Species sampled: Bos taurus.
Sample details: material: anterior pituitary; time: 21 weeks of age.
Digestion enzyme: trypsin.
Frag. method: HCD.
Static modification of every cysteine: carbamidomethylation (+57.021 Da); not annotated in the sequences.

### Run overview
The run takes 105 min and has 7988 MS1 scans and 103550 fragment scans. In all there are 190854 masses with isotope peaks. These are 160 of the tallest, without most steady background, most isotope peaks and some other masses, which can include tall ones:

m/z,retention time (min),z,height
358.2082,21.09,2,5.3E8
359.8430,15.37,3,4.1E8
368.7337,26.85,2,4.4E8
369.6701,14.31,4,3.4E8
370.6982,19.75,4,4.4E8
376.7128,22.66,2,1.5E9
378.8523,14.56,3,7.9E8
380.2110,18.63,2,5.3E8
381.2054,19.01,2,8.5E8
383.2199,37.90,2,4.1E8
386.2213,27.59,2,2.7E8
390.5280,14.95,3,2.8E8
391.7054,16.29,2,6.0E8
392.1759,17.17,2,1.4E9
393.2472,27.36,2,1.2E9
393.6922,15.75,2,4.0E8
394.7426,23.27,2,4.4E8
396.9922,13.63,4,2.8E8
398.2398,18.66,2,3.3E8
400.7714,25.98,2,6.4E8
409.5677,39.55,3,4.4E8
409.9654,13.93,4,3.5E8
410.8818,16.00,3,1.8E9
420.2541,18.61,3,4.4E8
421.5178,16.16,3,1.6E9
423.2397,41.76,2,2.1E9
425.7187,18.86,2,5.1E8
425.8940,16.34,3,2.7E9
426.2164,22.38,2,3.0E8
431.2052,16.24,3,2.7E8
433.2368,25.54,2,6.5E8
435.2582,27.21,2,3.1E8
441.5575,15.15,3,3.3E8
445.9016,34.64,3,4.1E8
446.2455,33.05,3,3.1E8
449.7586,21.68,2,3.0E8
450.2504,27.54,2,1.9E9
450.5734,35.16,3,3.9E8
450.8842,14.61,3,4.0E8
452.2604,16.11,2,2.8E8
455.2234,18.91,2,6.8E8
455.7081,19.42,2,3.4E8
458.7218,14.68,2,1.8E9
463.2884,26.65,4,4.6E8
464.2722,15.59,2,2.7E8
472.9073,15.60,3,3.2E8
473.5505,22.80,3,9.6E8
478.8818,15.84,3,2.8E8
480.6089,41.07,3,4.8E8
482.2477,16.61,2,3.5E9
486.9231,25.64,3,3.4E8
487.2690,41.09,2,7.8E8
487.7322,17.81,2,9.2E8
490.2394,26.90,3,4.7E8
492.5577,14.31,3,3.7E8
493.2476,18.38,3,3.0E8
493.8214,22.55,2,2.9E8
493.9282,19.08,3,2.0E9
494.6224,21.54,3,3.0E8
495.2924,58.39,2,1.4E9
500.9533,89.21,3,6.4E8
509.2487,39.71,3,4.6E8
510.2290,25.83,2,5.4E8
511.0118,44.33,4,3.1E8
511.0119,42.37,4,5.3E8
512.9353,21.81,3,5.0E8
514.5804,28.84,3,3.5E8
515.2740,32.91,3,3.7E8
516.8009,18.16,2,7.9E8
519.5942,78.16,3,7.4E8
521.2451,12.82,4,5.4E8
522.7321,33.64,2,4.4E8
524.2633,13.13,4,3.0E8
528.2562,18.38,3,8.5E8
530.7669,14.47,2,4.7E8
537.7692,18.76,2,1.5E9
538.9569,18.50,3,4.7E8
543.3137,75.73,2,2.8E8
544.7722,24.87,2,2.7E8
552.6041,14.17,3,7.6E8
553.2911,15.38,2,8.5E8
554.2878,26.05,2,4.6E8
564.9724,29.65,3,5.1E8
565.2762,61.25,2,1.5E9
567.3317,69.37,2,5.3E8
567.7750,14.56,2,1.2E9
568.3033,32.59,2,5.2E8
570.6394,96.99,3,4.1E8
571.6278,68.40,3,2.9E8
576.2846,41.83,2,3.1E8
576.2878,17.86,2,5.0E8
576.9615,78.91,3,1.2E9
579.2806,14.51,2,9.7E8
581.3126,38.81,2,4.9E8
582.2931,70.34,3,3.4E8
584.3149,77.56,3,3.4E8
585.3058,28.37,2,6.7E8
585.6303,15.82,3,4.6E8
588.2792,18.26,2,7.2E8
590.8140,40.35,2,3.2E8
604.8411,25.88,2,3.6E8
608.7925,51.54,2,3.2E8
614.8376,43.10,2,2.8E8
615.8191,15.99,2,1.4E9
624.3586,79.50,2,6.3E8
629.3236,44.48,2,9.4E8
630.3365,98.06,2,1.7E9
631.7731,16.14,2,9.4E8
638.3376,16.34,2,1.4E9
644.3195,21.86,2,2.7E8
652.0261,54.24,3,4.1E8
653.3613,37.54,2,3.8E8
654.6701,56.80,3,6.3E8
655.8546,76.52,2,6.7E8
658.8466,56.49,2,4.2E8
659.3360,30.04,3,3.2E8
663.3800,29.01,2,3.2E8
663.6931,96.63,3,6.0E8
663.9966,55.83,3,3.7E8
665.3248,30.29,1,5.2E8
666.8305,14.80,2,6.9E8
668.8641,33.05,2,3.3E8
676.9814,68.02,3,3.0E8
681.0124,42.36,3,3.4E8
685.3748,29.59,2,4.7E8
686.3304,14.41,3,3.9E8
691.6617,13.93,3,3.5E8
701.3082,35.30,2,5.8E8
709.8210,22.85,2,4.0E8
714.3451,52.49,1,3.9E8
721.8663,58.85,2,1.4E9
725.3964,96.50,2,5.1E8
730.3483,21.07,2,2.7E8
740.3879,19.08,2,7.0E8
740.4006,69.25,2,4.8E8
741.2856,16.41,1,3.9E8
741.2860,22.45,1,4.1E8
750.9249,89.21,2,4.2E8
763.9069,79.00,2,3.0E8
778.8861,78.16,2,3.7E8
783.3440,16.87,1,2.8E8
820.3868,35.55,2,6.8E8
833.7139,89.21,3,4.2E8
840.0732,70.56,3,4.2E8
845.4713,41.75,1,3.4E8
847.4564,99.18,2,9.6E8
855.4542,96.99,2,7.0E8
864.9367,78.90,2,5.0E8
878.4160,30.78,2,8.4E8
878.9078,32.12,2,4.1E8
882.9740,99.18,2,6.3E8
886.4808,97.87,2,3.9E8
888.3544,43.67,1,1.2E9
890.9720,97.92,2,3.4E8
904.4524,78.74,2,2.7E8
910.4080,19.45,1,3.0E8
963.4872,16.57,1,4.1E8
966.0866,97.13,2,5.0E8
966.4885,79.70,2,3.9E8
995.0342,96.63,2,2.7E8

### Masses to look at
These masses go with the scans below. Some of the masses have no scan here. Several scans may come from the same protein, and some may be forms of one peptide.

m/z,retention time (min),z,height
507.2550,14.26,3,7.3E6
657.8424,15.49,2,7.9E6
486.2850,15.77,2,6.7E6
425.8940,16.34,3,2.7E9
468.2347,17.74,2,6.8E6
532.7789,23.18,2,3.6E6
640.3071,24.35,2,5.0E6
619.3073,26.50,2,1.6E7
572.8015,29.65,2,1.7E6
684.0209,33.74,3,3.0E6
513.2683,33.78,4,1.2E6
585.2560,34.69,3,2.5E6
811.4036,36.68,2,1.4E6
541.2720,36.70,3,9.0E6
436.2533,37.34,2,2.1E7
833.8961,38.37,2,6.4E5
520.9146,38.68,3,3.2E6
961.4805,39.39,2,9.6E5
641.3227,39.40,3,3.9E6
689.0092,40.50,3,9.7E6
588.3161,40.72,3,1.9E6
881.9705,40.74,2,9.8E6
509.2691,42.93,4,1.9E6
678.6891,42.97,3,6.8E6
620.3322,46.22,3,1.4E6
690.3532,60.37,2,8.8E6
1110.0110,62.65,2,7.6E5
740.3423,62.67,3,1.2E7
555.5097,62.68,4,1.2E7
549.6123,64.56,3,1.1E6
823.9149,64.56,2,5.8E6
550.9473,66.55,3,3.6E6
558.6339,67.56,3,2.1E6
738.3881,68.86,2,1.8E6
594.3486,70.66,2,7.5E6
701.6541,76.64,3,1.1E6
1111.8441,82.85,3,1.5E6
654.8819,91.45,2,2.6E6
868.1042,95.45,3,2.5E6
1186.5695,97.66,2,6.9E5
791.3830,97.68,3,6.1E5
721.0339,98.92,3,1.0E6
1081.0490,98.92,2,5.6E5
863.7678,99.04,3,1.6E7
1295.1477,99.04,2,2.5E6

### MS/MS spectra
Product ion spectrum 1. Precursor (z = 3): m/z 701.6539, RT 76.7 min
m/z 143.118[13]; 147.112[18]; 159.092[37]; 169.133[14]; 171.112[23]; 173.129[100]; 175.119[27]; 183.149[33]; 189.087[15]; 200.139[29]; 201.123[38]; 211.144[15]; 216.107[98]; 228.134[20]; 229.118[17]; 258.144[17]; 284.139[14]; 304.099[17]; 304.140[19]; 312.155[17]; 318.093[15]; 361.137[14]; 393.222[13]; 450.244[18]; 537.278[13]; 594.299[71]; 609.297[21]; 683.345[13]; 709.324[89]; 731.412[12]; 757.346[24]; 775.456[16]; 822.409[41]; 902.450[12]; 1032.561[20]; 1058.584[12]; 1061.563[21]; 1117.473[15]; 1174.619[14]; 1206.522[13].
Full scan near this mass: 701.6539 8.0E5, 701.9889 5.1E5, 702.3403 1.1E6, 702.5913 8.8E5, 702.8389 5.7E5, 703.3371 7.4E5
Suggested sequence: STGDPWLTDGSYLDGSGFAR isolated at M+1
Est. probability: 99%
From: Laminin subunit alpha-5 (LAMA5, A0A3Q1MA79)
Ion assignments: W immonium (159.092), y1+ (175.119), b2+ (189.087), b4+ (361.137), y3+ (393.222), y4+ (450.244), y5+ (537.278), y6+ (594.299), y7+ (709.324), b7+ (757.346), y8+ (822.409), b11+ (1117.473)

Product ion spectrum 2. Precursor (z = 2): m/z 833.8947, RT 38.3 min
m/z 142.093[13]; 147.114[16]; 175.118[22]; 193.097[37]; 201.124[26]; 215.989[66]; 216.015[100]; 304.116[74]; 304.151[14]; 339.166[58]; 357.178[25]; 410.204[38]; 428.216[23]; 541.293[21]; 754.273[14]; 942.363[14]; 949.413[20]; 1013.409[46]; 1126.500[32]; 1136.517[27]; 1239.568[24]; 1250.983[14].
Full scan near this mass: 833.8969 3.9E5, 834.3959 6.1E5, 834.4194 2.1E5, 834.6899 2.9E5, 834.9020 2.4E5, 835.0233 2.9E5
Suggested sequence: EVQALLAM[Oxidation]DTDETSK
Est. probability: 90%
From: Laminin subunit alpha-5 (LAMA5, A0A3Q1MA79)
Ion assignments: y1+ (147.114), a2+ (201.124), b3-H2O+ (339.166), b3+ (357.178), b4-H2O+ (410.204), b4+ (428.216), b5+ (541.293), y8+ (942.363), y9-CH4SO+ (949.413), y9+ (1013.409), y10+ (1126.500), y11+ (1239.568)

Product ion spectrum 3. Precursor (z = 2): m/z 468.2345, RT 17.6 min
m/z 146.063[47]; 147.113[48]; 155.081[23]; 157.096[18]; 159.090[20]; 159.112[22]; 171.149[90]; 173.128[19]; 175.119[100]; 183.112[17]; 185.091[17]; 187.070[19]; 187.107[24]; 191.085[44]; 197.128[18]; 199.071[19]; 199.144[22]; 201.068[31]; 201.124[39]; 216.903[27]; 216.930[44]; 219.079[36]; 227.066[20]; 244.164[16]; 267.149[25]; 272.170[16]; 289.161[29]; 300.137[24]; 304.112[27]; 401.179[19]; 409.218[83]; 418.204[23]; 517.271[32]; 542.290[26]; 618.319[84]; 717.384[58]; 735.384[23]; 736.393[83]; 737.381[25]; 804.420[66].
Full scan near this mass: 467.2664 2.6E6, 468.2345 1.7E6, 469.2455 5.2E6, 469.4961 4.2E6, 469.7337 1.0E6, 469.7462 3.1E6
Suggested sequence: MSVTVENR
Est. probability: 99%
From: Laminin subunit alpha-5 (LAMA5, A0A3Q1MA79)
Ion assignments: y1+ (175.119), a2+ (191.085), b2-H2O+ (201.068), b2+ (219.079), y2+ (289.161), b3-H2O+ (300.137), y3+ (418.204), y4+ (517.271), y5+ (618.319), y6+ (717.384), y7+ (804.420)

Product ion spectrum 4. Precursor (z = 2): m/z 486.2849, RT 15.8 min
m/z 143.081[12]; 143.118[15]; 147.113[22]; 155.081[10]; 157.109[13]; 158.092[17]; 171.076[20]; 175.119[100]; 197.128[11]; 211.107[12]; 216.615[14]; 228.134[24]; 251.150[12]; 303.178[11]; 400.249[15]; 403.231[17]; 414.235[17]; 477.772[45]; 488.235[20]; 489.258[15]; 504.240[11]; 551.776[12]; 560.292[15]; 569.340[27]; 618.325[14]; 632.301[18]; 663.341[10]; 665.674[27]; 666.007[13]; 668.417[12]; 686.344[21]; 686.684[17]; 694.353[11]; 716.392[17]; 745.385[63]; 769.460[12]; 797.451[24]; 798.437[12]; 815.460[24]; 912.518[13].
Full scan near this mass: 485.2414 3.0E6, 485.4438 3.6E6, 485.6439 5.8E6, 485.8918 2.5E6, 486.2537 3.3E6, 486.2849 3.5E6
Suggested sequence: RVLAEVER
Est. probability: 99%
From: Laminin subunit alpha-5 (LAMA5, A0A3Q1MA79)
Ion assignments: y1-H2O+ (157.109), y1-NH3+ (158.092), y1+ (175.119), y3+ (403.231), p-NH3++ (477.772), b5+ (569.340), b6+ (668.417), y6+ (716.392), a7+ (769.460), b7+ (797.451), y7-NH3+ (798.437), y7+ (815.460)

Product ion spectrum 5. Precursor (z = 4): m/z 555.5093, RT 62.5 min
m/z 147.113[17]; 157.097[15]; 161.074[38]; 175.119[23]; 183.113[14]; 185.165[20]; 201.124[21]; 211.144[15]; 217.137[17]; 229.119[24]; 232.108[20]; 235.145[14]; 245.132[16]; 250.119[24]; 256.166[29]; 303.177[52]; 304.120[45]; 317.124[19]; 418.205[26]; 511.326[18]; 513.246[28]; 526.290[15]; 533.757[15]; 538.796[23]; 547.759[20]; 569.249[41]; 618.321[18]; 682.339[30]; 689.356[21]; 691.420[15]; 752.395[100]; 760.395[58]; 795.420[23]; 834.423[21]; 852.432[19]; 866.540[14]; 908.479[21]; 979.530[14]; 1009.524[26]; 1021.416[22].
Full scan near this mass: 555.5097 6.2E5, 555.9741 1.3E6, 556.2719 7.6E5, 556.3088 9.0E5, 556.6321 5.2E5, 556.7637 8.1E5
Suggested sequence: GMDQAREEYEHLAASLDGAR
Est. probability: 90%
From: Laminin subunit alpha-5 (LAMA5, A0A3Q1MA79)
Ion assignments: a2+ (161.074), y1+ (175.119), int. LAA (256.166), y3+ (303.177), y4+ (418.205), y6+ (618.321), y7+ (689.356), y8+ (760.395)

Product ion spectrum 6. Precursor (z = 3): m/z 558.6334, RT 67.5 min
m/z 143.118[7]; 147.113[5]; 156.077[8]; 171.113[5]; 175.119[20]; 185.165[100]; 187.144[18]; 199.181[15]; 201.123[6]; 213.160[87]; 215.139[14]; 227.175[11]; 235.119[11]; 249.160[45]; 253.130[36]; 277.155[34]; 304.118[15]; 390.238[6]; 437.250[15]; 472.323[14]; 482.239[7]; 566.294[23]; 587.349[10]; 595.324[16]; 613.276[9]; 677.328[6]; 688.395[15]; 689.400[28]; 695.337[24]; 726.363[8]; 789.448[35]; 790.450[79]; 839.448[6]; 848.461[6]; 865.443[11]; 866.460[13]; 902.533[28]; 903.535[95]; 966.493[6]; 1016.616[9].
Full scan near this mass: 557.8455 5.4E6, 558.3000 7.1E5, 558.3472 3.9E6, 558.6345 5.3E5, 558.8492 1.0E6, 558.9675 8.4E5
Suggested sequence: TATHALITGLEEYVR
Est. probability: 99%
From: Large proline-rich protein BAG6 (BAG6, A0AAA9S5L9)
Ion assignments: y1+ (175.119), y3+ (437.250), b5+ (482.239), y4+ (566.294), b6+ (595.324), y5-H2O+ (677.328), y5+ (695.337), b9-H2O+ (848.461), y7+ (865.443), y8+ (966.493)
Further peaks fit a co-eluting peptide: VLITTDLLAR/2 at m/z 557.85, with b2+ (213.160), y4+ (472.323), y5+ (587.349), y6+ (688.395), y7+ (789.448), y8+ (902.533)

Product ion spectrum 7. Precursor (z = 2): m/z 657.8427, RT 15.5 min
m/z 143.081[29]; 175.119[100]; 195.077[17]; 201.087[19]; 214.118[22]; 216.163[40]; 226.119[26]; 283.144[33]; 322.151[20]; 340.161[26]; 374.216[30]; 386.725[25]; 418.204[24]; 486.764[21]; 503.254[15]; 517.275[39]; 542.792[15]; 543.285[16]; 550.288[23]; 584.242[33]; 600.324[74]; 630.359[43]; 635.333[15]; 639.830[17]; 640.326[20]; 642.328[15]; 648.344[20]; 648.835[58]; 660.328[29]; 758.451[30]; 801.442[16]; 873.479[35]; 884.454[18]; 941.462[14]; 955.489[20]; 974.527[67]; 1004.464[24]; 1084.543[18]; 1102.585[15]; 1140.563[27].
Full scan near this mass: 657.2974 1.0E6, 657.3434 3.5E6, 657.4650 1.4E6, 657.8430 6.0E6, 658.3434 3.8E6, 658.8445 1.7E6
Suggested sequence: AAAEAELREAQR
Est. probability: 99%
From: Laminin subunit alpha-5 (LAMA5, A0A3Q1MA79)
Ion assignments: b2+ (143.081), y1+ (175.119), b3+ (214.118), y3+ (374.216), y6++ (386.725), y8++ (486.764), y4+ (503.254), y5-NH3+ (642.328), p-H2O++ (648.835), y7-NH3+ (884.454), b9+ (941.462), y8-NH3+ (955.489), y9-NH3+ (1084.543), b11+ (1140.563)

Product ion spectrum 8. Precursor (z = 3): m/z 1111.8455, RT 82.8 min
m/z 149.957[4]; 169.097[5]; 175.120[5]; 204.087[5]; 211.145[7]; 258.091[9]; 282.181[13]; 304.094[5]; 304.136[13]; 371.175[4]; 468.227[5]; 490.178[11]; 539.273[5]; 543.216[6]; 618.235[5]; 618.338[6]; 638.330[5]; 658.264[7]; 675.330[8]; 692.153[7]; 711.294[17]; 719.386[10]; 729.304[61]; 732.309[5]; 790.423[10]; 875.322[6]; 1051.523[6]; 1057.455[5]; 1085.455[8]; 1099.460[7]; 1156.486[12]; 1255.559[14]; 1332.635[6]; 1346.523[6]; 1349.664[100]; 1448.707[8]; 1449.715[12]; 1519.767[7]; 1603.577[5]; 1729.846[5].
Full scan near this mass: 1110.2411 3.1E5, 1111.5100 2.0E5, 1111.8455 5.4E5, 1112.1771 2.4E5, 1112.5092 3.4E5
Suggested sequence: TGSEDPAAPCISCPCPLAVPSNNFATGCILR isolated at M+1
Est. probability: 90%
From: Laminin subunit alpha-5 (LAMA5, A0A3Q1MA79)
Ion assignments: int. PA (169.097), y1+ (175.120), int. PL (211.145), int. PC (258.091), int. PLA (282.181), int. PCI (371.175), int. PCPL (468.227), b5+ (490.178), int. PCISC (618.235), y5+ (618.338), int. PCPLAV (638.330), b7+ (658.264), y12++ (675.330), b8-H2O+ (711.294), y6+ (719.386), b8+ (729.304), y7+ (790.423), y9+ (1051.523), b11+ (1099.460), y12-NH3+ (1332.635), b13+ (1346.523), y12+ (1349.664), y13+ (1448.707), y13+ iso1 (1449.715), y14+ (1519.767)

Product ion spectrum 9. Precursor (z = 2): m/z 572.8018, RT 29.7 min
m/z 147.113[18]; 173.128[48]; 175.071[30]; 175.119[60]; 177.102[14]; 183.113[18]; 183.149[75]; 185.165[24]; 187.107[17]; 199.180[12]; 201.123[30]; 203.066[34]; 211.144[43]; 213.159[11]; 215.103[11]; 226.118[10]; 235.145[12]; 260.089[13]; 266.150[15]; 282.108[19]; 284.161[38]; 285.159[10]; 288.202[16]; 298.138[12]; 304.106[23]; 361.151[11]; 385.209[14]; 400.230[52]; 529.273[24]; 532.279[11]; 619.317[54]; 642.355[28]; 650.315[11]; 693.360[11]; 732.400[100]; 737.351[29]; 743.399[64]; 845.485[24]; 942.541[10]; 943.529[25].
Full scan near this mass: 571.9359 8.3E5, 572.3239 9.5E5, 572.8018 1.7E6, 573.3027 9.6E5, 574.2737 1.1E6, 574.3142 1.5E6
Suggested sequence: DSPILSNSGVR
Est. probability: 99%
From: Endoplasmic reticulum transmembrane helix translocase (ATP13A1, F1MYA8)
Ion assignments: a2+ (175.071), y1+ (175.119), b2+ (203.066), b3-H2O+ (282.108), y4-H2O+ (400.230), y5+ (532.279), y6+ (619.317), y7+ (732.400), y8+ (845.485), y9+ (942.541)

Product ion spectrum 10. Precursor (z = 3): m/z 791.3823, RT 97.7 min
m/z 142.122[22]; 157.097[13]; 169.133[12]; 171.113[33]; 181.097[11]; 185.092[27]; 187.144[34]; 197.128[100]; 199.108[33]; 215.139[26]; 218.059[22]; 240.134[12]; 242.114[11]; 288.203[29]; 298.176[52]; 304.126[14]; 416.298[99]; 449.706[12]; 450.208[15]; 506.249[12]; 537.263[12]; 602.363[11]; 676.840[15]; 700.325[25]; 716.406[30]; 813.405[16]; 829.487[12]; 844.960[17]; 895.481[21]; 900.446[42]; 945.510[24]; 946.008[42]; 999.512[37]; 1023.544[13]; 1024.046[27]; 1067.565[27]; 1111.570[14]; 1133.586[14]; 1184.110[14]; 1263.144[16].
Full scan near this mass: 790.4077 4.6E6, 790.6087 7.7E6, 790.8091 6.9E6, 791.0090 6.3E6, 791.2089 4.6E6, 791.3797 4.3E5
Suggested sequence: GCIELDTLNEEVVSLYNFEK
Est. probability: 90%
From: Laminin subunit alpha-5 (LAMA5, A0A3Q1MA79)
Ion assignments: b2+ (218.059), y4+ (537.263), y5+ (700.325), y6+ (813.405), y7+ (900.446), y8+ (999.512)
Further peaks fit a co-eluting peptide: LTTPTYGDLNHLVSATMSGVTTCLRFPGQLNADLRK/5 at m/z 790.41, with b2+ (215.139), y3+ (416.298), y5+ (602.363), y6+ (716.406), y7+ (829.487)

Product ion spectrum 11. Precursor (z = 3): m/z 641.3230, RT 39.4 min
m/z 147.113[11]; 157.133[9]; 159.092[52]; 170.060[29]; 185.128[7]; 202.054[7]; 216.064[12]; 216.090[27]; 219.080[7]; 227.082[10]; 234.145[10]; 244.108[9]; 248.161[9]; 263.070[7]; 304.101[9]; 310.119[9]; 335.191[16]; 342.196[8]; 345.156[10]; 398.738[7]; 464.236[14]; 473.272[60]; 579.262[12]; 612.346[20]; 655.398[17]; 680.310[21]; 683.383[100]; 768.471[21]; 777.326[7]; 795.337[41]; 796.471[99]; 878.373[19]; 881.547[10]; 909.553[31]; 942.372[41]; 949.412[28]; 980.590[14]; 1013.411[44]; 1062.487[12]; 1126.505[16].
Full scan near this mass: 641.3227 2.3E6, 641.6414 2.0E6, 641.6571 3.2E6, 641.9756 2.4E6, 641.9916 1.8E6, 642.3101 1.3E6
Against scan 2, this peptide measures about 255.17 Da heavier. Shared peaks include that scan's y1+, y8+ and y9+. Moved by the same mass: that scan's b3+ to 612.346 (b5+ here), b4+ to 683.383 (b6+ here), b5+ to 796.471 (b7+ here).
Suggested sequence: VREVQALLAM[Oxidation]DTDETSK
Est. probability: 99%
From: Laminin subunit alpha-5 (LAMA5, A0A3Q1MA79)
Ion assignments: y1+ (147.113), int. AL-CO (157.133), int. AL (185.128), int. AM[Oxidation] (219.080), y2+ (234.145), int. M[Oxidation]D (263.070), y3+ (335.191), b6++ (342.196), b7++ (398.738), y4+ (464.236), y5+ (579.262), b5+ (612.346), y6+ (680.310), b6+ (683.383), a7+ (768.471), y7-H2O+ (777.326), y7+ (795.337), b7+ (796.471), y8-CH4SO+ (878.373), b8+ (909.553), y8+ (942.372), y9-CH4SO+ (949.412), b9+ (980.590), y9+ (1013.411)

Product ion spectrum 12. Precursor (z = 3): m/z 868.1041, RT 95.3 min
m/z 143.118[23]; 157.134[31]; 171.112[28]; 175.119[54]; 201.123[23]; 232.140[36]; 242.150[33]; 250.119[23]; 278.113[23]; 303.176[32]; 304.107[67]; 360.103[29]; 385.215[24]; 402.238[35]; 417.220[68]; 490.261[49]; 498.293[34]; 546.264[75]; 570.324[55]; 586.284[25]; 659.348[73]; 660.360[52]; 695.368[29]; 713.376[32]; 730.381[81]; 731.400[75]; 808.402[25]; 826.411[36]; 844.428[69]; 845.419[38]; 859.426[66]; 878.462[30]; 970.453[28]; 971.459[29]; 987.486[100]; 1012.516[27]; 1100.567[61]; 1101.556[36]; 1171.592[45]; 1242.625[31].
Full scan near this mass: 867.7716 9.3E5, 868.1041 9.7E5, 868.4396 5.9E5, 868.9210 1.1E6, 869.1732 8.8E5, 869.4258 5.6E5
Suggested sequence: LGGAGPATLSIDEDIGEQFAAVSIDR
Est. probability: 60%
From: Laminin subunit alpha-5 (LAMA5, A0A3Q1MA79), if the peptide is right
Ion assignments: a2+ (143.118), b2+ (171.112), y1+ (175.119), y3-H2O+ (385.215), y4+ (490.261), y6+ (660.360), y7+ (731.400), y8+ (878.462)

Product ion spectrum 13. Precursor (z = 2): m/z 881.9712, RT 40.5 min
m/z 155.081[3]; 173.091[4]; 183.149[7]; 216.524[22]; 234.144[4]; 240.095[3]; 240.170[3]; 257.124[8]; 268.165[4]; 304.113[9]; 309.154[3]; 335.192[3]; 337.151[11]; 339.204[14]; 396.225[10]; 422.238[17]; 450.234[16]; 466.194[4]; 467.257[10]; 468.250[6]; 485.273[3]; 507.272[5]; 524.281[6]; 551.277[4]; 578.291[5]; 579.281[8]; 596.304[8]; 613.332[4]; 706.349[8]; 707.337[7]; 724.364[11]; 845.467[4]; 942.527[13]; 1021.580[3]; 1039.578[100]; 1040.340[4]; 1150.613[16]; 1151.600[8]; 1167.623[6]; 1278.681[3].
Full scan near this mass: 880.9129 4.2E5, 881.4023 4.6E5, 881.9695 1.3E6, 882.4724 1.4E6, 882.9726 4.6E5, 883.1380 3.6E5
Suggested sequence: EAGPLQQPPPQLTATSK
Est. probability: 99%
From: Laminin subunit alpha-5 (LAMA5, A0A3Q1MA79)
Ion assignments: int. GP (155.081), a2+ (173.091), y2+ (234.144), b3-H2O+ (240.095), int. QQ (257.124), int. GPL (268.165), y3+ (335.192), b4-H2O+ (337.151), int. PLQ (339.204), int. GPLQ (396.225), b5-H2O+ (450.234), b5+ (468.250), y5+ (507.272), b6-H2O+ (578.291), b6-NH3+ (579.281), b6+ (596.304), b7-H2O+ (706.349), b7-NH3+ (707.337), b7+ (724.364), y8+ (845.467), y9+ (942.527), y10-H2O+ (1021.580), y10+ (1039.578), y11-NH3+ (1150.613), y11+ (1167.623), y12-NH3+ (1278.681)

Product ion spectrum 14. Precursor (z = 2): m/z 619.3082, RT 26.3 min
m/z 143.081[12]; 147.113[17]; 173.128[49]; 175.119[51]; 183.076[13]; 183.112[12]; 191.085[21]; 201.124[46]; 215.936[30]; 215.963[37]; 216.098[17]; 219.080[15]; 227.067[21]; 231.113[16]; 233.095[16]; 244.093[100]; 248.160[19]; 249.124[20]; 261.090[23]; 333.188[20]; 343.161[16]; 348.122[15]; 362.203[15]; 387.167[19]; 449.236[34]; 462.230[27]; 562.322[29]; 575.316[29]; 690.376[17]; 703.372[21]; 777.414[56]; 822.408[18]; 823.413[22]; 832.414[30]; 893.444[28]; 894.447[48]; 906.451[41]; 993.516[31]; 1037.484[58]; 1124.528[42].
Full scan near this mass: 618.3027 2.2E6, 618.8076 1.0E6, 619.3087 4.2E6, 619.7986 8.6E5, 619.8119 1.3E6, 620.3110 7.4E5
Suggested sequence: ISMESQLSNTK
Est. probability: 99%
From: Laminin subunit alpha-5 (LAMA5, A0A3Q1MA79)
Ion assignments: y1+ (147.113), a2+ (173.128), b2-H2O+ (183.112), b2+ (201.124), y2+ (248.160), int. SME (348.122), y3+ (362.203), y4+ (449.236), y5+ (562.322), y6+ (690.376), y7+ (777.414), y8+ (906.451), y9+ (1037.484), y10+ (1124.528)

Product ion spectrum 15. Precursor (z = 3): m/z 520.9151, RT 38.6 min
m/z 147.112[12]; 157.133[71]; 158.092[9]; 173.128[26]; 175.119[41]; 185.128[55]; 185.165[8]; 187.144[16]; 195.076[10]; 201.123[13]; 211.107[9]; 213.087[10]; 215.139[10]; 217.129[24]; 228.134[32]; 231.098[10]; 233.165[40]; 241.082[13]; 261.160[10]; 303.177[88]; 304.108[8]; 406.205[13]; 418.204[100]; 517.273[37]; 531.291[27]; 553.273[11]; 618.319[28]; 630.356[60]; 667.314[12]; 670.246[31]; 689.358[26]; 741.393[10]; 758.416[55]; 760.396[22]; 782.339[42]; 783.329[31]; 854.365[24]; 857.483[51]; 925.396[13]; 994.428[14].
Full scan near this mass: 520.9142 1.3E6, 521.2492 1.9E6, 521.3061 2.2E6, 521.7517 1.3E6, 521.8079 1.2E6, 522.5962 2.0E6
Compared with scan 5, this peptide measures about 658.28 Da lighter. Shared peaks include that scan's y1+, y3+, y4+, y6+, y7+ and y8+.
Suggested sequence: EEYEHLAASLDGAR
Est. probability: 99%
From: Laminin subunit alpha-5 (LAMA5, A0A3Q1MA79)
Ion assignments: y1-NH3+ (158.092), int. SL-CO (173.128), y1+ (175.119), int. SL (201.123), a2+ (231.098), b2-H2O+ (241.082), y3+ (303.177), y4+ (418.204), y5+ (531.291), y6+ (618.319), b5-H2O+ (670.246), y7+ (689.358), y8+ (760.396), b6-H2O+ (783.329), b7-H2O+ (854.365), b8-H2O+ (925.396)
Further peaks fit a co-eluting peptide: AIVQLVNER/2 at m/z 521.31, with b2+ (185.128), y4+ (517.273), y5+ (630.356), y6+ (758.416), y7+ (857.483)

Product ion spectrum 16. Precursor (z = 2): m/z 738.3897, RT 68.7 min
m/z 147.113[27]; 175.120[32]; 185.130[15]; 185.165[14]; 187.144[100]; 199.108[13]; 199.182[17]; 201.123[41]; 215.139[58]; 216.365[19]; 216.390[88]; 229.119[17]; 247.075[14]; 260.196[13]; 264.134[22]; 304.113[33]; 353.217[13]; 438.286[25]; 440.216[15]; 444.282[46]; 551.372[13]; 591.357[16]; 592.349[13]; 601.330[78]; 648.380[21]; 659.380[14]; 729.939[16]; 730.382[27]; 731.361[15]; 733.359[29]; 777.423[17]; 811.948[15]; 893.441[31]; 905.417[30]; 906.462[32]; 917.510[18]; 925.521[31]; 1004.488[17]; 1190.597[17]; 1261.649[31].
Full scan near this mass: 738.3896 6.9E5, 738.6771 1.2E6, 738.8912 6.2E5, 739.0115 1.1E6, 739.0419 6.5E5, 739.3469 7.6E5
Suggested sequence: TLAGNLEEGFPSLK
Est. probability: 99%
From: Serum amyloid A like 1 (SAAL1, E1BD67)
Ion assignments: y1+ (147.113), a2+ (187.144), b2+ (215.139), y2+ (260.196), b5-NH3+ (440.216), y4+ (444.282), y5+ (591.357), y6+ (648.380), y7+ (777.423), y8+ (906.462), y11+ (1190.597), y12+ (1261.649)

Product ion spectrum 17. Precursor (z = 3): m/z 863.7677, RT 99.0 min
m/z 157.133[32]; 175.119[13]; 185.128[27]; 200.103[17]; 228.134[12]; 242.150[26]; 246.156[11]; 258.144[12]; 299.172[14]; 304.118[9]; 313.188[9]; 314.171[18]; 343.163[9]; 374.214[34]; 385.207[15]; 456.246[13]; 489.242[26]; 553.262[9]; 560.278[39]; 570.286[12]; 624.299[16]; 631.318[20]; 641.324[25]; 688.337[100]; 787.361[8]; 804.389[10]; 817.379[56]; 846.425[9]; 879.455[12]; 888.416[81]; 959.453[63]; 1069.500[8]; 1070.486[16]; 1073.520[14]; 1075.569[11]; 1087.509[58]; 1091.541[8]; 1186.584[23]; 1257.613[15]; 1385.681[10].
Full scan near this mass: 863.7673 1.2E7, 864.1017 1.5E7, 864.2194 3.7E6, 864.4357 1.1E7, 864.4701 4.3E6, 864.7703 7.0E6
Suggested sequence: AIEAANAYSSILQAVQAAEGAADQAR
Est. probability: 99%
From: Laminin subunit alpha-5 (LAMA5, A0A3Q1MA79)
Ion assignments: a2+ (157.133), y1+ (175.119), b2+ (185.128), int. QA (200.103), int. VQ (228.134), int. LQ (242.150), y2+ (246.156), int. QAV (299.172), int. LQA (313.188), b3+ (314.171), y3+ (374.214), b4+ (385.207), b5+ (456.246), y4+ (489.242), b6-NH3+ (553.262), y5+ (560.278), b6+ (570.286), b7-NH3+ (624.299), y6+ (631.318), b7+ (641.324), y7+ (688.337), b8-NH3+ (787.361), b8+ (804.389), y8+ (817.379), y9+ (888.416), y10+ (959.453), y11-H2O+ (1069.500), y11-NH3+ (1070.486), b11-H2O+ (1073.520), y11+ (1087.509), b11+ (1091.541), y12+ (1186.584), y13+ (1257.613), y14+ (1385.681)

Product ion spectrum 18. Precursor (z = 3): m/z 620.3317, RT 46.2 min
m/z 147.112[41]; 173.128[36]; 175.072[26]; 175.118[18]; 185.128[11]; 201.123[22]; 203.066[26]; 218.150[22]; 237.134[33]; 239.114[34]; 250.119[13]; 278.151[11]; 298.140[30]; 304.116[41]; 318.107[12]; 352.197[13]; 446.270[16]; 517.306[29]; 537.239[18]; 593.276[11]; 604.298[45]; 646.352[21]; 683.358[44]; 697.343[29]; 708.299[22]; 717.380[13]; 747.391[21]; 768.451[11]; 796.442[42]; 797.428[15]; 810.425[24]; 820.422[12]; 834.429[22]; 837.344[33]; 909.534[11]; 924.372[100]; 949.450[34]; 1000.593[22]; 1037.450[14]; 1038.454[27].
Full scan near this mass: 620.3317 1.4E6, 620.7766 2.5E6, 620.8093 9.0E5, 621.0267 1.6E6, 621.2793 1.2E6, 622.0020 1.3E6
Suggested sequence: ARAQAGQLLDSTEATLGR isolated at M+1
Est. probability: 99%
From: Laminin subunit alpha-5 (LAMA5, A0A3Q1MA79)
Ion assignments: y1+ (175.118), b6++ (278.151), y4+ (446.270), y5+ (517.306), y6+ (646.352), b7+ (683.358), y7+ (747.391), b8+ (796.442), y8+ (834.429), b9+ (909.534), y9+ (949.450)

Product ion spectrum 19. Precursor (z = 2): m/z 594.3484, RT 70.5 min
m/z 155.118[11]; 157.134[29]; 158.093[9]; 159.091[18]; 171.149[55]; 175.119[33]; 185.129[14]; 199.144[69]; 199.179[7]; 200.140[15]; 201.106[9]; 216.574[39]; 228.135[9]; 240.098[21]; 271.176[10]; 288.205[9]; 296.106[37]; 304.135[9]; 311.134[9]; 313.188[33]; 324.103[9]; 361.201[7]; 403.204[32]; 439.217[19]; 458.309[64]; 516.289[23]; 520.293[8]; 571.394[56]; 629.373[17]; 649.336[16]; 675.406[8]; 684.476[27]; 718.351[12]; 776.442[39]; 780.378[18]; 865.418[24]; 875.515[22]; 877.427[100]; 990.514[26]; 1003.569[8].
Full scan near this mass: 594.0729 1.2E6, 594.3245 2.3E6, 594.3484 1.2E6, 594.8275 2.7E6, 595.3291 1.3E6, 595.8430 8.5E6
Suggested sequence: AIQVFLLGGNR
Est. probability: 99%
From: Laminin subunit alpha-5 (LAMA5, A0A3Q1MA79)
Ion assignments: a2+ (157.134), y1-NH3+ (158.093), y1+ (175.119), b2+ (185.129), int. LGG (228.135), b3+ (313.188), y4+ (403.204), y5+ (516.289), y6+ (629.373), y7+ (776.442), y8+ (875.515), y9+ (1003.569)
Further peaks fit a co-eluting peptide: VVLPMEMTIR/2 at m/z 594.83, with b2+ (199.144), y2+ (288.205), y4+ (520.293), y5+ (649.336), y6+ (780.378), y7+ (877.427), y8+ (990.514)

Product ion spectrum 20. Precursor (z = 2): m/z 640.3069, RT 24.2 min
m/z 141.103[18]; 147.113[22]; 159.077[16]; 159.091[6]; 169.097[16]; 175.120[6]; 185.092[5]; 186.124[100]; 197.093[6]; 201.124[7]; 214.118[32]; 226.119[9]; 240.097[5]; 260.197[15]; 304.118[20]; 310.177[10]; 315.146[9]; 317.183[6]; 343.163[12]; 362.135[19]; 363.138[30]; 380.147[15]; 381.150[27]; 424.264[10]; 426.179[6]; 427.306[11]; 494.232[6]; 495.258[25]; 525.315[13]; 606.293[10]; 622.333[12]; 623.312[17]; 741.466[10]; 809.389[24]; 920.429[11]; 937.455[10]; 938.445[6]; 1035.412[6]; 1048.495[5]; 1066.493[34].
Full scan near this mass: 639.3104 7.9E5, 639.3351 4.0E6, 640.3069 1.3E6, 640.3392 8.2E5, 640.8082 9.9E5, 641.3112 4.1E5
Suggested sequence: NVEQWQGQYK
Est. probability: 99%
From: Laminin subunit alpha-5 (LAMA5, A0A3Q1MA79)
Ion assignments: y1+ (147.113), W immonium (159.091), a2+ (186.124), b2-NH3+ (197.093), b2+ (214.118), y2+ (310.177), int. QW (315.146), b3+ (343.163), y4+ (495.258), y5-NH3+ (606.293), y5+ (623.312), y6+ (809.389), y7-NH3+ (920.429), y7+ (937.455), y8-H2O+ (1048.495), y8+ (1066.493)

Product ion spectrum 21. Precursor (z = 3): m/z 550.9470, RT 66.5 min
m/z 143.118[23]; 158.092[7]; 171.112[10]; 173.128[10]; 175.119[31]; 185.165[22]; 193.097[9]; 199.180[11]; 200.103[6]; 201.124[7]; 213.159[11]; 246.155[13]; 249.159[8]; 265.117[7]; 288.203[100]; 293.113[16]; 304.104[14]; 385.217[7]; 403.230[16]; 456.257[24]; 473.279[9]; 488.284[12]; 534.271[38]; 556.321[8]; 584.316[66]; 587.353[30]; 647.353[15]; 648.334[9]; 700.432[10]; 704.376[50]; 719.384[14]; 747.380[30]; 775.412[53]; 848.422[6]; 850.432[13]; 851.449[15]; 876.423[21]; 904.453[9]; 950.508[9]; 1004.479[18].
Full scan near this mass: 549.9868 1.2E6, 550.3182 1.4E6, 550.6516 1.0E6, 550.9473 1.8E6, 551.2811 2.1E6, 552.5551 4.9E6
Suggested sequence: DRLAQYEAGLMDLR
Est. probability: 99%
From: Laminin subunit alpha-5 (LAMA5, A0A3Q1MA79)
Ion assignments: int. GL-CO (143.118), y1-NH3+ (158.092), int. GL (171.112), y1+ (175.119), int. AQ (200.103), int. YE-CO (265.117), y2+ (288.203), int. YE (293.113), b3+ (385.217), y3+ (403.230), b4+ (456.257), y4+ (534.271), a5+ (556.321), b5+ (584.316), y5+ (647.353), y6+ (704.376), a6+ (719.384), b6+ (747.380), y7+ (775.412), a7+ (848.422), b7+ (876.423), y8+ (904.453), b9+ (1004.479)

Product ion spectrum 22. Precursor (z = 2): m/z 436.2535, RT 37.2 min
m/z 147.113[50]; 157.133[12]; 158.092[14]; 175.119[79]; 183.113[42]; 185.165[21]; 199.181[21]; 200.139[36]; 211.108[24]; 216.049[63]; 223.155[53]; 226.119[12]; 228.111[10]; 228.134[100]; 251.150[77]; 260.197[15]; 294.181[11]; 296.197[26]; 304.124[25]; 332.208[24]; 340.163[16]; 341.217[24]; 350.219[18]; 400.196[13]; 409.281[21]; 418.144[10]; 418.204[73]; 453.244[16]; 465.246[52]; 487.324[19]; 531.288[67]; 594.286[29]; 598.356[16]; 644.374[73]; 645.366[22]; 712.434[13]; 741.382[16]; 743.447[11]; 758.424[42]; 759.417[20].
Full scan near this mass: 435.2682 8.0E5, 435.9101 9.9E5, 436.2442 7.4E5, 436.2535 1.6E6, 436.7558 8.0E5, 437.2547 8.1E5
Suggested sequence: LNLLQDR
Est. probability: 98%
From: Laminin subunit alpha-5 (LAMA5, A0A3Q1MA79)
Ion assignments: y1-NH3+ (158.092), y1+ (175.119), a2+ (200.139), b2-NH3+ (211.108), b2+ (228.134), b3+ (341.217), y3-H2O+ (400.196), y3+ (418.204), y4+ (531.288), y5+ (644.374), y6-NH3+ (741.382)
Further peaks fit a co-eluting peptide: HLVDEPQNLIK/3 at m/z 435.91, with y1+ (147.113), b2+ (251.150), y2+ (260.197), b3+ (350.219), b4+ (465.246), y4+ (487.324), b5+ (594.286), y6+ (712.434)

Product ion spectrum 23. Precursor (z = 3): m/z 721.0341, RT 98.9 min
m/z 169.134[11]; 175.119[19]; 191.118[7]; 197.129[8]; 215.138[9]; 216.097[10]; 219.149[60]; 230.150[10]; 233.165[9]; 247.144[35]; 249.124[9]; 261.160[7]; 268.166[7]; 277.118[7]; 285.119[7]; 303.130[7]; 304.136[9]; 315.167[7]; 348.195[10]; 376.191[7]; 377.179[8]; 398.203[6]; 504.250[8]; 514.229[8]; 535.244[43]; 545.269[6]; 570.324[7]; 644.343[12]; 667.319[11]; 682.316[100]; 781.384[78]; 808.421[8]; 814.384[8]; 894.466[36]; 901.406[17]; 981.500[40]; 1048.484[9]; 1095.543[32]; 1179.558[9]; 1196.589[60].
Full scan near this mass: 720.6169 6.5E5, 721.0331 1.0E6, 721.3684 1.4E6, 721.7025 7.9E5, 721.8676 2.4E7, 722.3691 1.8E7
Suggested sequence: FLPVAFPVGNAFSFYQSNR
Est. probability: 90%
From: Endoplasmic reticulum transmembrane helix translocase (ATP13A1, F1MYA8)
Ion assignments: y1+ (175.119), a2+ (233.165), b2+ (261.160), y3+ (376.191), y4+ (504.250), y5+ (667.319), y6+ (814.384), y7+ (901.406), y8+ (1048.484)
Further peaks fit a co-eluting peptide: VFTNSLVFGTSDR/2 at m/z 721.87, with b2+ (247.144), y3+ (377.179), y5+ (535.244), y6+ (682.316), y7+ (781.384), y8+ (894.466), y9+ (981.500), y10+ (1095.543), y11+ (1196.589)

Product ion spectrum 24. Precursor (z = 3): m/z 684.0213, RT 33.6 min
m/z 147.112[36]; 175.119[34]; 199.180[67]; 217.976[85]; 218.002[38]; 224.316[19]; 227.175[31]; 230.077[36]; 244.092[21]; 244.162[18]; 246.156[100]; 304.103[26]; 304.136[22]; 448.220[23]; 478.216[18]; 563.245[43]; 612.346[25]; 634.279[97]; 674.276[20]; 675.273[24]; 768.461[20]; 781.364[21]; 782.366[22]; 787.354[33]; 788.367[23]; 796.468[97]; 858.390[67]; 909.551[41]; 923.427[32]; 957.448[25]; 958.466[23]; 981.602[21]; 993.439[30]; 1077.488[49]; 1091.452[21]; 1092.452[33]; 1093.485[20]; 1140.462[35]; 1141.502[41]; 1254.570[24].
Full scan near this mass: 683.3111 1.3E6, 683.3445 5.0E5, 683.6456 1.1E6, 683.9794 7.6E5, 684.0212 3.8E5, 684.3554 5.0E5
Against scan 11, the neutral mass is about 128.09 Da heavier. Recurring here: scan 11's b5+, b7+, b8+ and y1+. Moved by the same mass: that scan's y7+ to 923.427 (y8+ here), y9+ to 1141.502 (y10+ here).
Suggested sequence: VREVQALLAM[Oxidation]DTDETSKK
Est. probability: 90%
From: Laminin subunit alpha-5 (LAMA5, A0A3Q1MA79)
Ion assignments: y1+ (147.112), b5+ (612.346), b7+ (796.468), b8+ (909.551), y8+ (923.427), y10+ (1141.502)
Further peaks fit a co-eluting peptide: GDRSEELAVNDDLADSDAR/3 at m/z 683.31, with y1+ (175.119), y2+ (246.156), y5+ (563.245), y6+ (634.279), b6+ (674.276), b7+ (787.354), b8+ (858.390), y10+ (1091.452)

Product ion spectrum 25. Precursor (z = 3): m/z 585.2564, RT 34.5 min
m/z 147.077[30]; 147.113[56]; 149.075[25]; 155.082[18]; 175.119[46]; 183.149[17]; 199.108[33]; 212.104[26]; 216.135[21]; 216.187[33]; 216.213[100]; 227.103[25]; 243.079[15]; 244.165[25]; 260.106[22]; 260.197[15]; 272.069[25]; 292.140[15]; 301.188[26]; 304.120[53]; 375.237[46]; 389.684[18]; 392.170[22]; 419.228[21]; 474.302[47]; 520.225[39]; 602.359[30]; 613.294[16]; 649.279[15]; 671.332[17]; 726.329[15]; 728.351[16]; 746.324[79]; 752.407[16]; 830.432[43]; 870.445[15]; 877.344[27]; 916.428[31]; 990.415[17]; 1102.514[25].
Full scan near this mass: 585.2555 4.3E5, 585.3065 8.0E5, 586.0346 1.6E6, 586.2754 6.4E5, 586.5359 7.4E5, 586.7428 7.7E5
Suggested sequence: ECAPGHWGLPEQGCR
Est. probability: 99%
From: Laminin subunit alpha-5 (LAMA5, A0A3Q1MA79)
Ion assignments: y1+ (175.119), b2-H2O+ (272.069), int. PGH (292.140), y3+ (392.170), y4+ (520.225), y5+ (649.279), y6+ (746.324), b8-H2O+ (877.344), y8+ (916.428), b9-H2O+ (990.415), y9+ (1102.514)

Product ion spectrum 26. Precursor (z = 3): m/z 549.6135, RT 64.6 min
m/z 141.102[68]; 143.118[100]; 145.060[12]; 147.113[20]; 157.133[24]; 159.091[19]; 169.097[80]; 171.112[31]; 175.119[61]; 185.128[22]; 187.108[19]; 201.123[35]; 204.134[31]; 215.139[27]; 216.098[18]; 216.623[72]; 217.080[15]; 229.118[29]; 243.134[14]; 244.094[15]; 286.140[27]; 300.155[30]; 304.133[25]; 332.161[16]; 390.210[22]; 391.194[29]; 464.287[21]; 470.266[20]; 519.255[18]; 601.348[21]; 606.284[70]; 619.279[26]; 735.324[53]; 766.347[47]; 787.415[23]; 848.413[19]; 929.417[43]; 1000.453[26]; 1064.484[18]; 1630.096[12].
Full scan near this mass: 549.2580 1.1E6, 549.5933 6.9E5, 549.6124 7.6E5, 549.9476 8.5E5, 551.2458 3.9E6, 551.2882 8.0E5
Suggested sequence: AVDLALSELESQTDR
Est. probability: 99%
From: Laminin subunit alpha-5 (LAMA5, A0A3Q1MA79)
Ion assignments: a2+ (143.118), b2+ (171.112), y1+ (175.119), b3+ (286.140), int. DLA (300.155), y3+ (391.194), b5+ (470.266), y4+ (519.255), y5+ (606.284), y6+ (735.324), y7+ (848.413), y9+ (1064.484)

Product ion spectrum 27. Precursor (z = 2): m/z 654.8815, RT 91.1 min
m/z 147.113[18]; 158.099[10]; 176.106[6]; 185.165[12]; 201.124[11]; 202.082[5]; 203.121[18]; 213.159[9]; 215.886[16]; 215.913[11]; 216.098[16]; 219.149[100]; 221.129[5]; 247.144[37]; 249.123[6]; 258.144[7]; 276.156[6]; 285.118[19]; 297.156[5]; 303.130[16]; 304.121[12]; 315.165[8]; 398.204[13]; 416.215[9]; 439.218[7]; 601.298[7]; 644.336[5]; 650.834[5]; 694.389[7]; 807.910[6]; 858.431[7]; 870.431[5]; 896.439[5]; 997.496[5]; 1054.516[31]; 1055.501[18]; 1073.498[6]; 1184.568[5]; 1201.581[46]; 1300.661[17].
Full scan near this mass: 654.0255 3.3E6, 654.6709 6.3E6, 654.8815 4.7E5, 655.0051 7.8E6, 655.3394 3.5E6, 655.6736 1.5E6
Suggested sequence: LVLLYDFGAGLK
Est. probability: 90%
From: Laminin subunit alpha-5 (LAMA5, A0A3Q1MA79)
Ion assignments: y1+ (147.113), a2+ (185.165), b2+ (213.159), y8+ (870.431)
Further peaks fit a co-eluting peptide: VFTNSLVFGTSDRVYEK/3 at m/z 654.67, with b2+ (247.144), y2+ (276.156), y3+ (439.218), y5+ (694.389), y8+ (997.496), y9+ (1054.516), y10+ (1201.581), y11+ (1300.661)

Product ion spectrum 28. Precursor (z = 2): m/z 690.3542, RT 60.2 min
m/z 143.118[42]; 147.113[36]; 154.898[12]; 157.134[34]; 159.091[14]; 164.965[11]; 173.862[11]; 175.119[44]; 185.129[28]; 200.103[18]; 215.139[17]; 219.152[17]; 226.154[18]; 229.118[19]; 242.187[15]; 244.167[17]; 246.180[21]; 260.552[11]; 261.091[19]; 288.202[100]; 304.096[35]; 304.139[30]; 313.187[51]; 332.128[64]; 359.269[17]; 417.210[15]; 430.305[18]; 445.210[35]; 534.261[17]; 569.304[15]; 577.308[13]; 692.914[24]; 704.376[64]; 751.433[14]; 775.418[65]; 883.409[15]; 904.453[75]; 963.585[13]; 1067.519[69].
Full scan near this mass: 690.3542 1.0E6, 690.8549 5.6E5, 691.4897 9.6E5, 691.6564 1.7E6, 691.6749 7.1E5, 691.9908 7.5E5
Against scan 21, the neutral mass is about 271.13 Da lighter. Recurring here: that scan's y1+, y2+, y4+, y6+, y7+ and y8+. Moved by the same mass: scan 21's b4+ to 185.129 (b2+ here), b5+ to 313.187 (b3+ here).
Suggested sequence: LAQYEAGLMDLR
Est. probability: 99%
From: Laminin subunit alpha-5 (LAMA5, A0A3Q1MA79)
Ion assignments: a2+ (157.134), y1+ (175.119), b2+ (185.129), int. AQ (200.103), int. DL (229.118), y2+ (288.202), b3+ (313.187), y4+ (534.261), y6+ (704.376), y7+ (775.418), y8+ (904.453), y9+ (1067.519)

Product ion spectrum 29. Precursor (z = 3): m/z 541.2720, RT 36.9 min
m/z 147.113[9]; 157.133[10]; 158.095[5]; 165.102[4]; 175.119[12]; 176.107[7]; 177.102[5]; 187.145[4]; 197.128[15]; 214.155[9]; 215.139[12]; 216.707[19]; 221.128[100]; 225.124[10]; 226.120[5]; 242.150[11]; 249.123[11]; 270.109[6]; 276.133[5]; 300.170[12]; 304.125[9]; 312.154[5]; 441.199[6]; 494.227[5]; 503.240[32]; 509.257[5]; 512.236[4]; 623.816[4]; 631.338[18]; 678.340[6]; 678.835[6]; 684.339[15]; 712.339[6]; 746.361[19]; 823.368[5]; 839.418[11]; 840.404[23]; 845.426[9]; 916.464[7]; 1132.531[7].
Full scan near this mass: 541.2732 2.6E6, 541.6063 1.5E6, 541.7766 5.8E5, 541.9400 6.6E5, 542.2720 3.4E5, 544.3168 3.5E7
Suggested sequence: TFQLDTAVDKPCAR
Est. probability: 99%
From: Laminin subunit alpha-5 (LAMA5, A0A3Q1MA79)
Ion assignments: y1-NH3+ (158.095), y1+ (175.119), int. QL-CO (214.155), a2+ (221.128), int. QL (242.150), b2+ (249.123), int. FQ (276.133), y4+ (503.240), y9++ (509.257), y5+ (631.338), y12-H2O++ (678.340), y12-NH3++ (678.835), y6+ (746.361), y7+ (845.426), y8+ (916.464), y10+ (1132.531)

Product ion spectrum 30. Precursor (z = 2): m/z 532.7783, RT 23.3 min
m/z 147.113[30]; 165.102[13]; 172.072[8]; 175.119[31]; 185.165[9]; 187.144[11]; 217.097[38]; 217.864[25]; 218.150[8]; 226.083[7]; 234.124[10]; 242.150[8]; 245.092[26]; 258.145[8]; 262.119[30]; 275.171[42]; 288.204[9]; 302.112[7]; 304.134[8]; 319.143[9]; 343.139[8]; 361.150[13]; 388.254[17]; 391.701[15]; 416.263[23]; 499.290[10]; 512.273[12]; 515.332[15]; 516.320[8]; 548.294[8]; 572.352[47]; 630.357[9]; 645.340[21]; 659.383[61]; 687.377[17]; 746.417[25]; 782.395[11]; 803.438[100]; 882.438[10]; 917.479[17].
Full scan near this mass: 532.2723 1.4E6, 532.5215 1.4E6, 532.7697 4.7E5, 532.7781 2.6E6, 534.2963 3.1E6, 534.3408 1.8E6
Suggested sequence: FNGSSGVQLR
Est. probability: 99%
From: Laminin subunit alpha-5 (LAMA5, A0A3Q1MA79)
Ion assignments: int. NG (172.072), y1+ (175.119), a2+ (234.124), int. QL (242.150), b2-NH3+ (245.092), b2+ (262.119), y2+ (288.204), b3-NH3+ (302.112), b3+ (319.143), y3+ (416.263), y4+ (515.332), y5+ (572.352), y6+ (659.383), y7+ (746.417), y8+ (803.438), y9+ (917.479)

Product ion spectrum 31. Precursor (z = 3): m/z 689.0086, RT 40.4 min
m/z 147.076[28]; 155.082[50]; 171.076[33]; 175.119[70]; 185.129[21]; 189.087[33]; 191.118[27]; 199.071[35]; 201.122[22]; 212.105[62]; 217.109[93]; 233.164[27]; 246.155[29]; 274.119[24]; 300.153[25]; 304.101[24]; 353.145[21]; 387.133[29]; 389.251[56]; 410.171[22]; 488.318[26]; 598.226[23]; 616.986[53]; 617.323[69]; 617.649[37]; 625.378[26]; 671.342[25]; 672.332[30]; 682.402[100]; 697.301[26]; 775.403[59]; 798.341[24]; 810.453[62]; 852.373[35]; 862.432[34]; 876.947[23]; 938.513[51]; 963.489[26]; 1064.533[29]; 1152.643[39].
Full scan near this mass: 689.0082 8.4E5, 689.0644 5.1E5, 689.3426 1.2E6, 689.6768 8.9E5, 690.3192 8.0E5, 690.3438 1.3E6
Suggested sequence: ESPGGPCEVTLQQGHVTLR
Est. probability: 90%
From: Laminin subunit alpha-5 (LAMA5, A0A3Q1MA79)
Ion assignments: y1+ (175.119), a2+ (189.087), b2-H2O+ (199.071), int. PGG (212.105), b4-H2O+ (353.145), int. PCE (387.133), y3+ (389.251), b5-H2O+ (410.171), y4+ (488.318), int. PGGPCE (598.226), y17+++ (616.986), y17+++ iso1 (617.323), y5+ (625.378), y6+ (682.402), y7+ (810.453), y8+ (938.513), y10+ (1152.643)

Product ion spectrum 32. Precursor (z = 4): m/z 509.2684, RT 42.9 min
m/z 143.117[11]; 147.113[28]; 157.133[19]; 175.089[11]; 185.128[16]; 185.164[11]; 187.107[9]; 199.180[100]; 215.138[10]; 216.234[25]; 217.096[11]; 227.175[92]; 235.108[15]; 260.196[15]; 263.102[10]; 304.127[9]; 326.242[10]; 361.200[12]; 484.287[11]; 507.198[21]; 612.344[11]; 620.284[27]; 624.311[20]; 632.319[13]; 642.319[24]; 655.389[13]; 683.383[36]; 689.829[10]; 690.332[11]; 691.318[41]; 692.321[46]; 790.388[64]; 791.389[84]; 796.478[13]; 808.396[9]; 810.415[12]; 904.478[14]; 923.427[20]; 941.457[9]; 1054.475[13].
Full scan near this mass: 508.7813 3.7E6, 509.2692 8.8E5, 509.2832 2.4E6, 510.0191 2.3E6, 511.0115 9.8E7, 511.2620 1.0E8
Against scan 24, this peptide measures about 16.00 Da lighter. Shared peaks include scan 24's b5+, b7+, y1+ and y8+.
Suggested sequence: VREVQALLAMDTDETSKK
Est. probability: 90%
From: Laminin subunit alpha-5 (LAMA5, A0A3Q1MA79)
Ion assignments: y1+ (147.113), b4+ (484.287), b5+ (612.344), a6+ (655.389), b6+ (683.383), y6-NH3+ (690.332), y7-H2O+ (790.388), y7-NH3+ (791.389), b7+ (796.478), y7+ (808.396), y8+ (923.427), y9+ (1054.475)

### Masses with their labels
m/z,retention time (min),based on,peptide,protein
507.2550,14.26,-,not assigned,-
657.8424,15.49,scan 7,AAAEAELREAQR,LAMA5
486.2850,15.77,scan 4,RVLAEVER,LAMA5
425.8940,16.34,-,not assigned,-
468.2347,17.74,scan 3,MSVTVENR,LAMA5
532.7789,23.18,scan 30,FNGSSGVQLR,LAMA5
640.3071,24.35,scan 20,NVEQWQGQYK,LAMA5
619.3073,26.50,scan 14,ISMESQLSNTK,LAMA5
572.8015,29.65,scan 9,DSPILSNSGVR,ATP13A1
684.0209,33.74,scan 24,VREVQALLAM[Oxidation]DTDETSKK,LAMA5
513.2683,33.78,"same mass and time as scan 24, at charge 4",VREVQALLAM[Oxidation]DTDETSKK,LAMA5
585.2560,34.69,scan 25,ECAPGHWGLPEQGCR,LAMA5
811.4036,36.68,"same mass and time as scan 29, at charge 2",TFQLDTAVDKPCAR,LAMA5
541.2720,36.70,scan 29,TFQLDTAVDKPCAR,LAMA5
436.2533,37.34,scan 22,LNLLQDR,LAMA5
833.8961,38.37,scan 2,EVQALLAM[Oxidation]DTDETSK,LAMA5
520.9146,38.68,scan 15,EEYEHLAASLDGAR,LAMA5
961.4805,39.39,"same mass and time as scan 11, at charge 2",VREVQALLAM[Oxidation]DTDETSK,LAMA5
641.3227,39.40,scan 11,VREVQALLAM[Oxidation]DTDETSK,LAMA5
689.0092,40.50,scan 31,ESPGGPCEVTLQQGHVTLR,LAMA5
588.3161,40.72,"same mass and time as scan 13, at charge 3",EAGPLQQPPPQLTATSK,LAMA5
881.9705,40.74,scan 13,EAGPLQQPPPQLTATSK,LAMA5
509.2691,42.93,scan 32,VREVQALLAMDTDETSKK,LAMA5
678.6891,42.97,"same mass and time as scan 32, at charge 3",VREVQALLAMDTDETSKK,LAMA5
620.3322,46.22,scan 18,ARAQAGQLLDSTEATLGR isolated at M+1,LAMA5
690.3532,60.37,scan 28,LAQYEAGLMDLR,LAMA5
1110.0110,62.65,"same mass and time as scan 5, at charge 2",GMDQAREEYEHLAASLDGAR,LAMA5
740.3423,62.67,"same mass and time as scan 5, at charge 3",GMDQAREEYEHLAASLDGAR,LAMA5
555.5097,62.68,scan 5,GMDQAREEYEHLAASLDGAR,LAMA5
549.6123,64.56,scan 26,AVDLALSELESQTDR,LAMA5
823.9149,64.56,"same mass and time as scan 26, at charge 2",AVDLALSELESQTDR,LAMA5
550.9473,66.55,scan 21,DRLAQYEAGLMDLR,LAMA5
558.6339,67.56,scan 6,TATHALITGLEEYVR,BAG6
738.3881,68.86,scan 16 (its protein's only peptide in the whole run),TLAGNLEEGFPSLK,SAAL1 (rests on one peptide)
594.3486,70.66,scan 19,AIQVFLLGGNR,LAMA5
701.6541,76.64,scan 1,STGDPWLTDGSYLDGSGFAR isolated at M+1,LAMA5
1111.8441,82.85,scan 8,TGSEDPAAPCISCPCPLAVPSNNFATGCILR isolated at M+1,LAMA5
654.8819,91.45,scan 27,LVLLYDFGAGLK,LAMA5
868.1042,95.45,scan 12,LGGAGPATLSIDEDIGEQFAAVSIDR (uncertain),"LAMA5, if the peptide is right"
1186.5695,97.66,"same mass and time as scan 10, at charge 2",GCIELDTLNEEVVSLYNFEK,LAMA5
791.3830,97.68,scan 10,GCIELDTLNEEVVSLYNFEK,LAMA5
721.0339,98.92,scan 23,FLPVAFPVGNAFSFYQSNR,ATP13A1
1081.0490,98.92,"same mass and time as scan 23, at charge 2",FLPVAFPVGNAFSFYQSNR,ATP13A1
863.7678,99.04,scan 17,AIEAANAYSSILQAVQAAEGAADQAR,LAMA5
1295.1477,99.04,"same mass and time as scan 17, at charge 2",AIEAANAYSSILQAVQAAEGAADQAR,LAMA5

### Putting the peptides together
- Scans 1, 2, 3, 4, 5, 7, 8, 10, 11, 13, 14, 15, 17, 18, 19, 20, 21, 22, 24, 25, 26, 27, 28, 29, 30, 31 and 32: 26 peptides of Laminin subunit alpha-5 (LAMA5, A0A3Q1MA79). These scans cover residues 1892-1922, 2092-2106, 2248-2265, 2275-2289, 2305-2312, 2327-2338, 2363-2376, 2437-2456, 2509-2534, 2602-2619, 2647-2656, 2688-2694, 2730-2739, 2833-2840, 2889-2922, 2925-2955, 2989-3028 and 3159-3177 of its 3686 residues. Scan 12 may belong here too.
- Scans 9 and 23: 2 peptides of Endoplasmic reticulum transmembrane helix translocase (ATP13A1, F1MYA8). These scans cover residues 184-202 and 893-903 of its 1199 residues.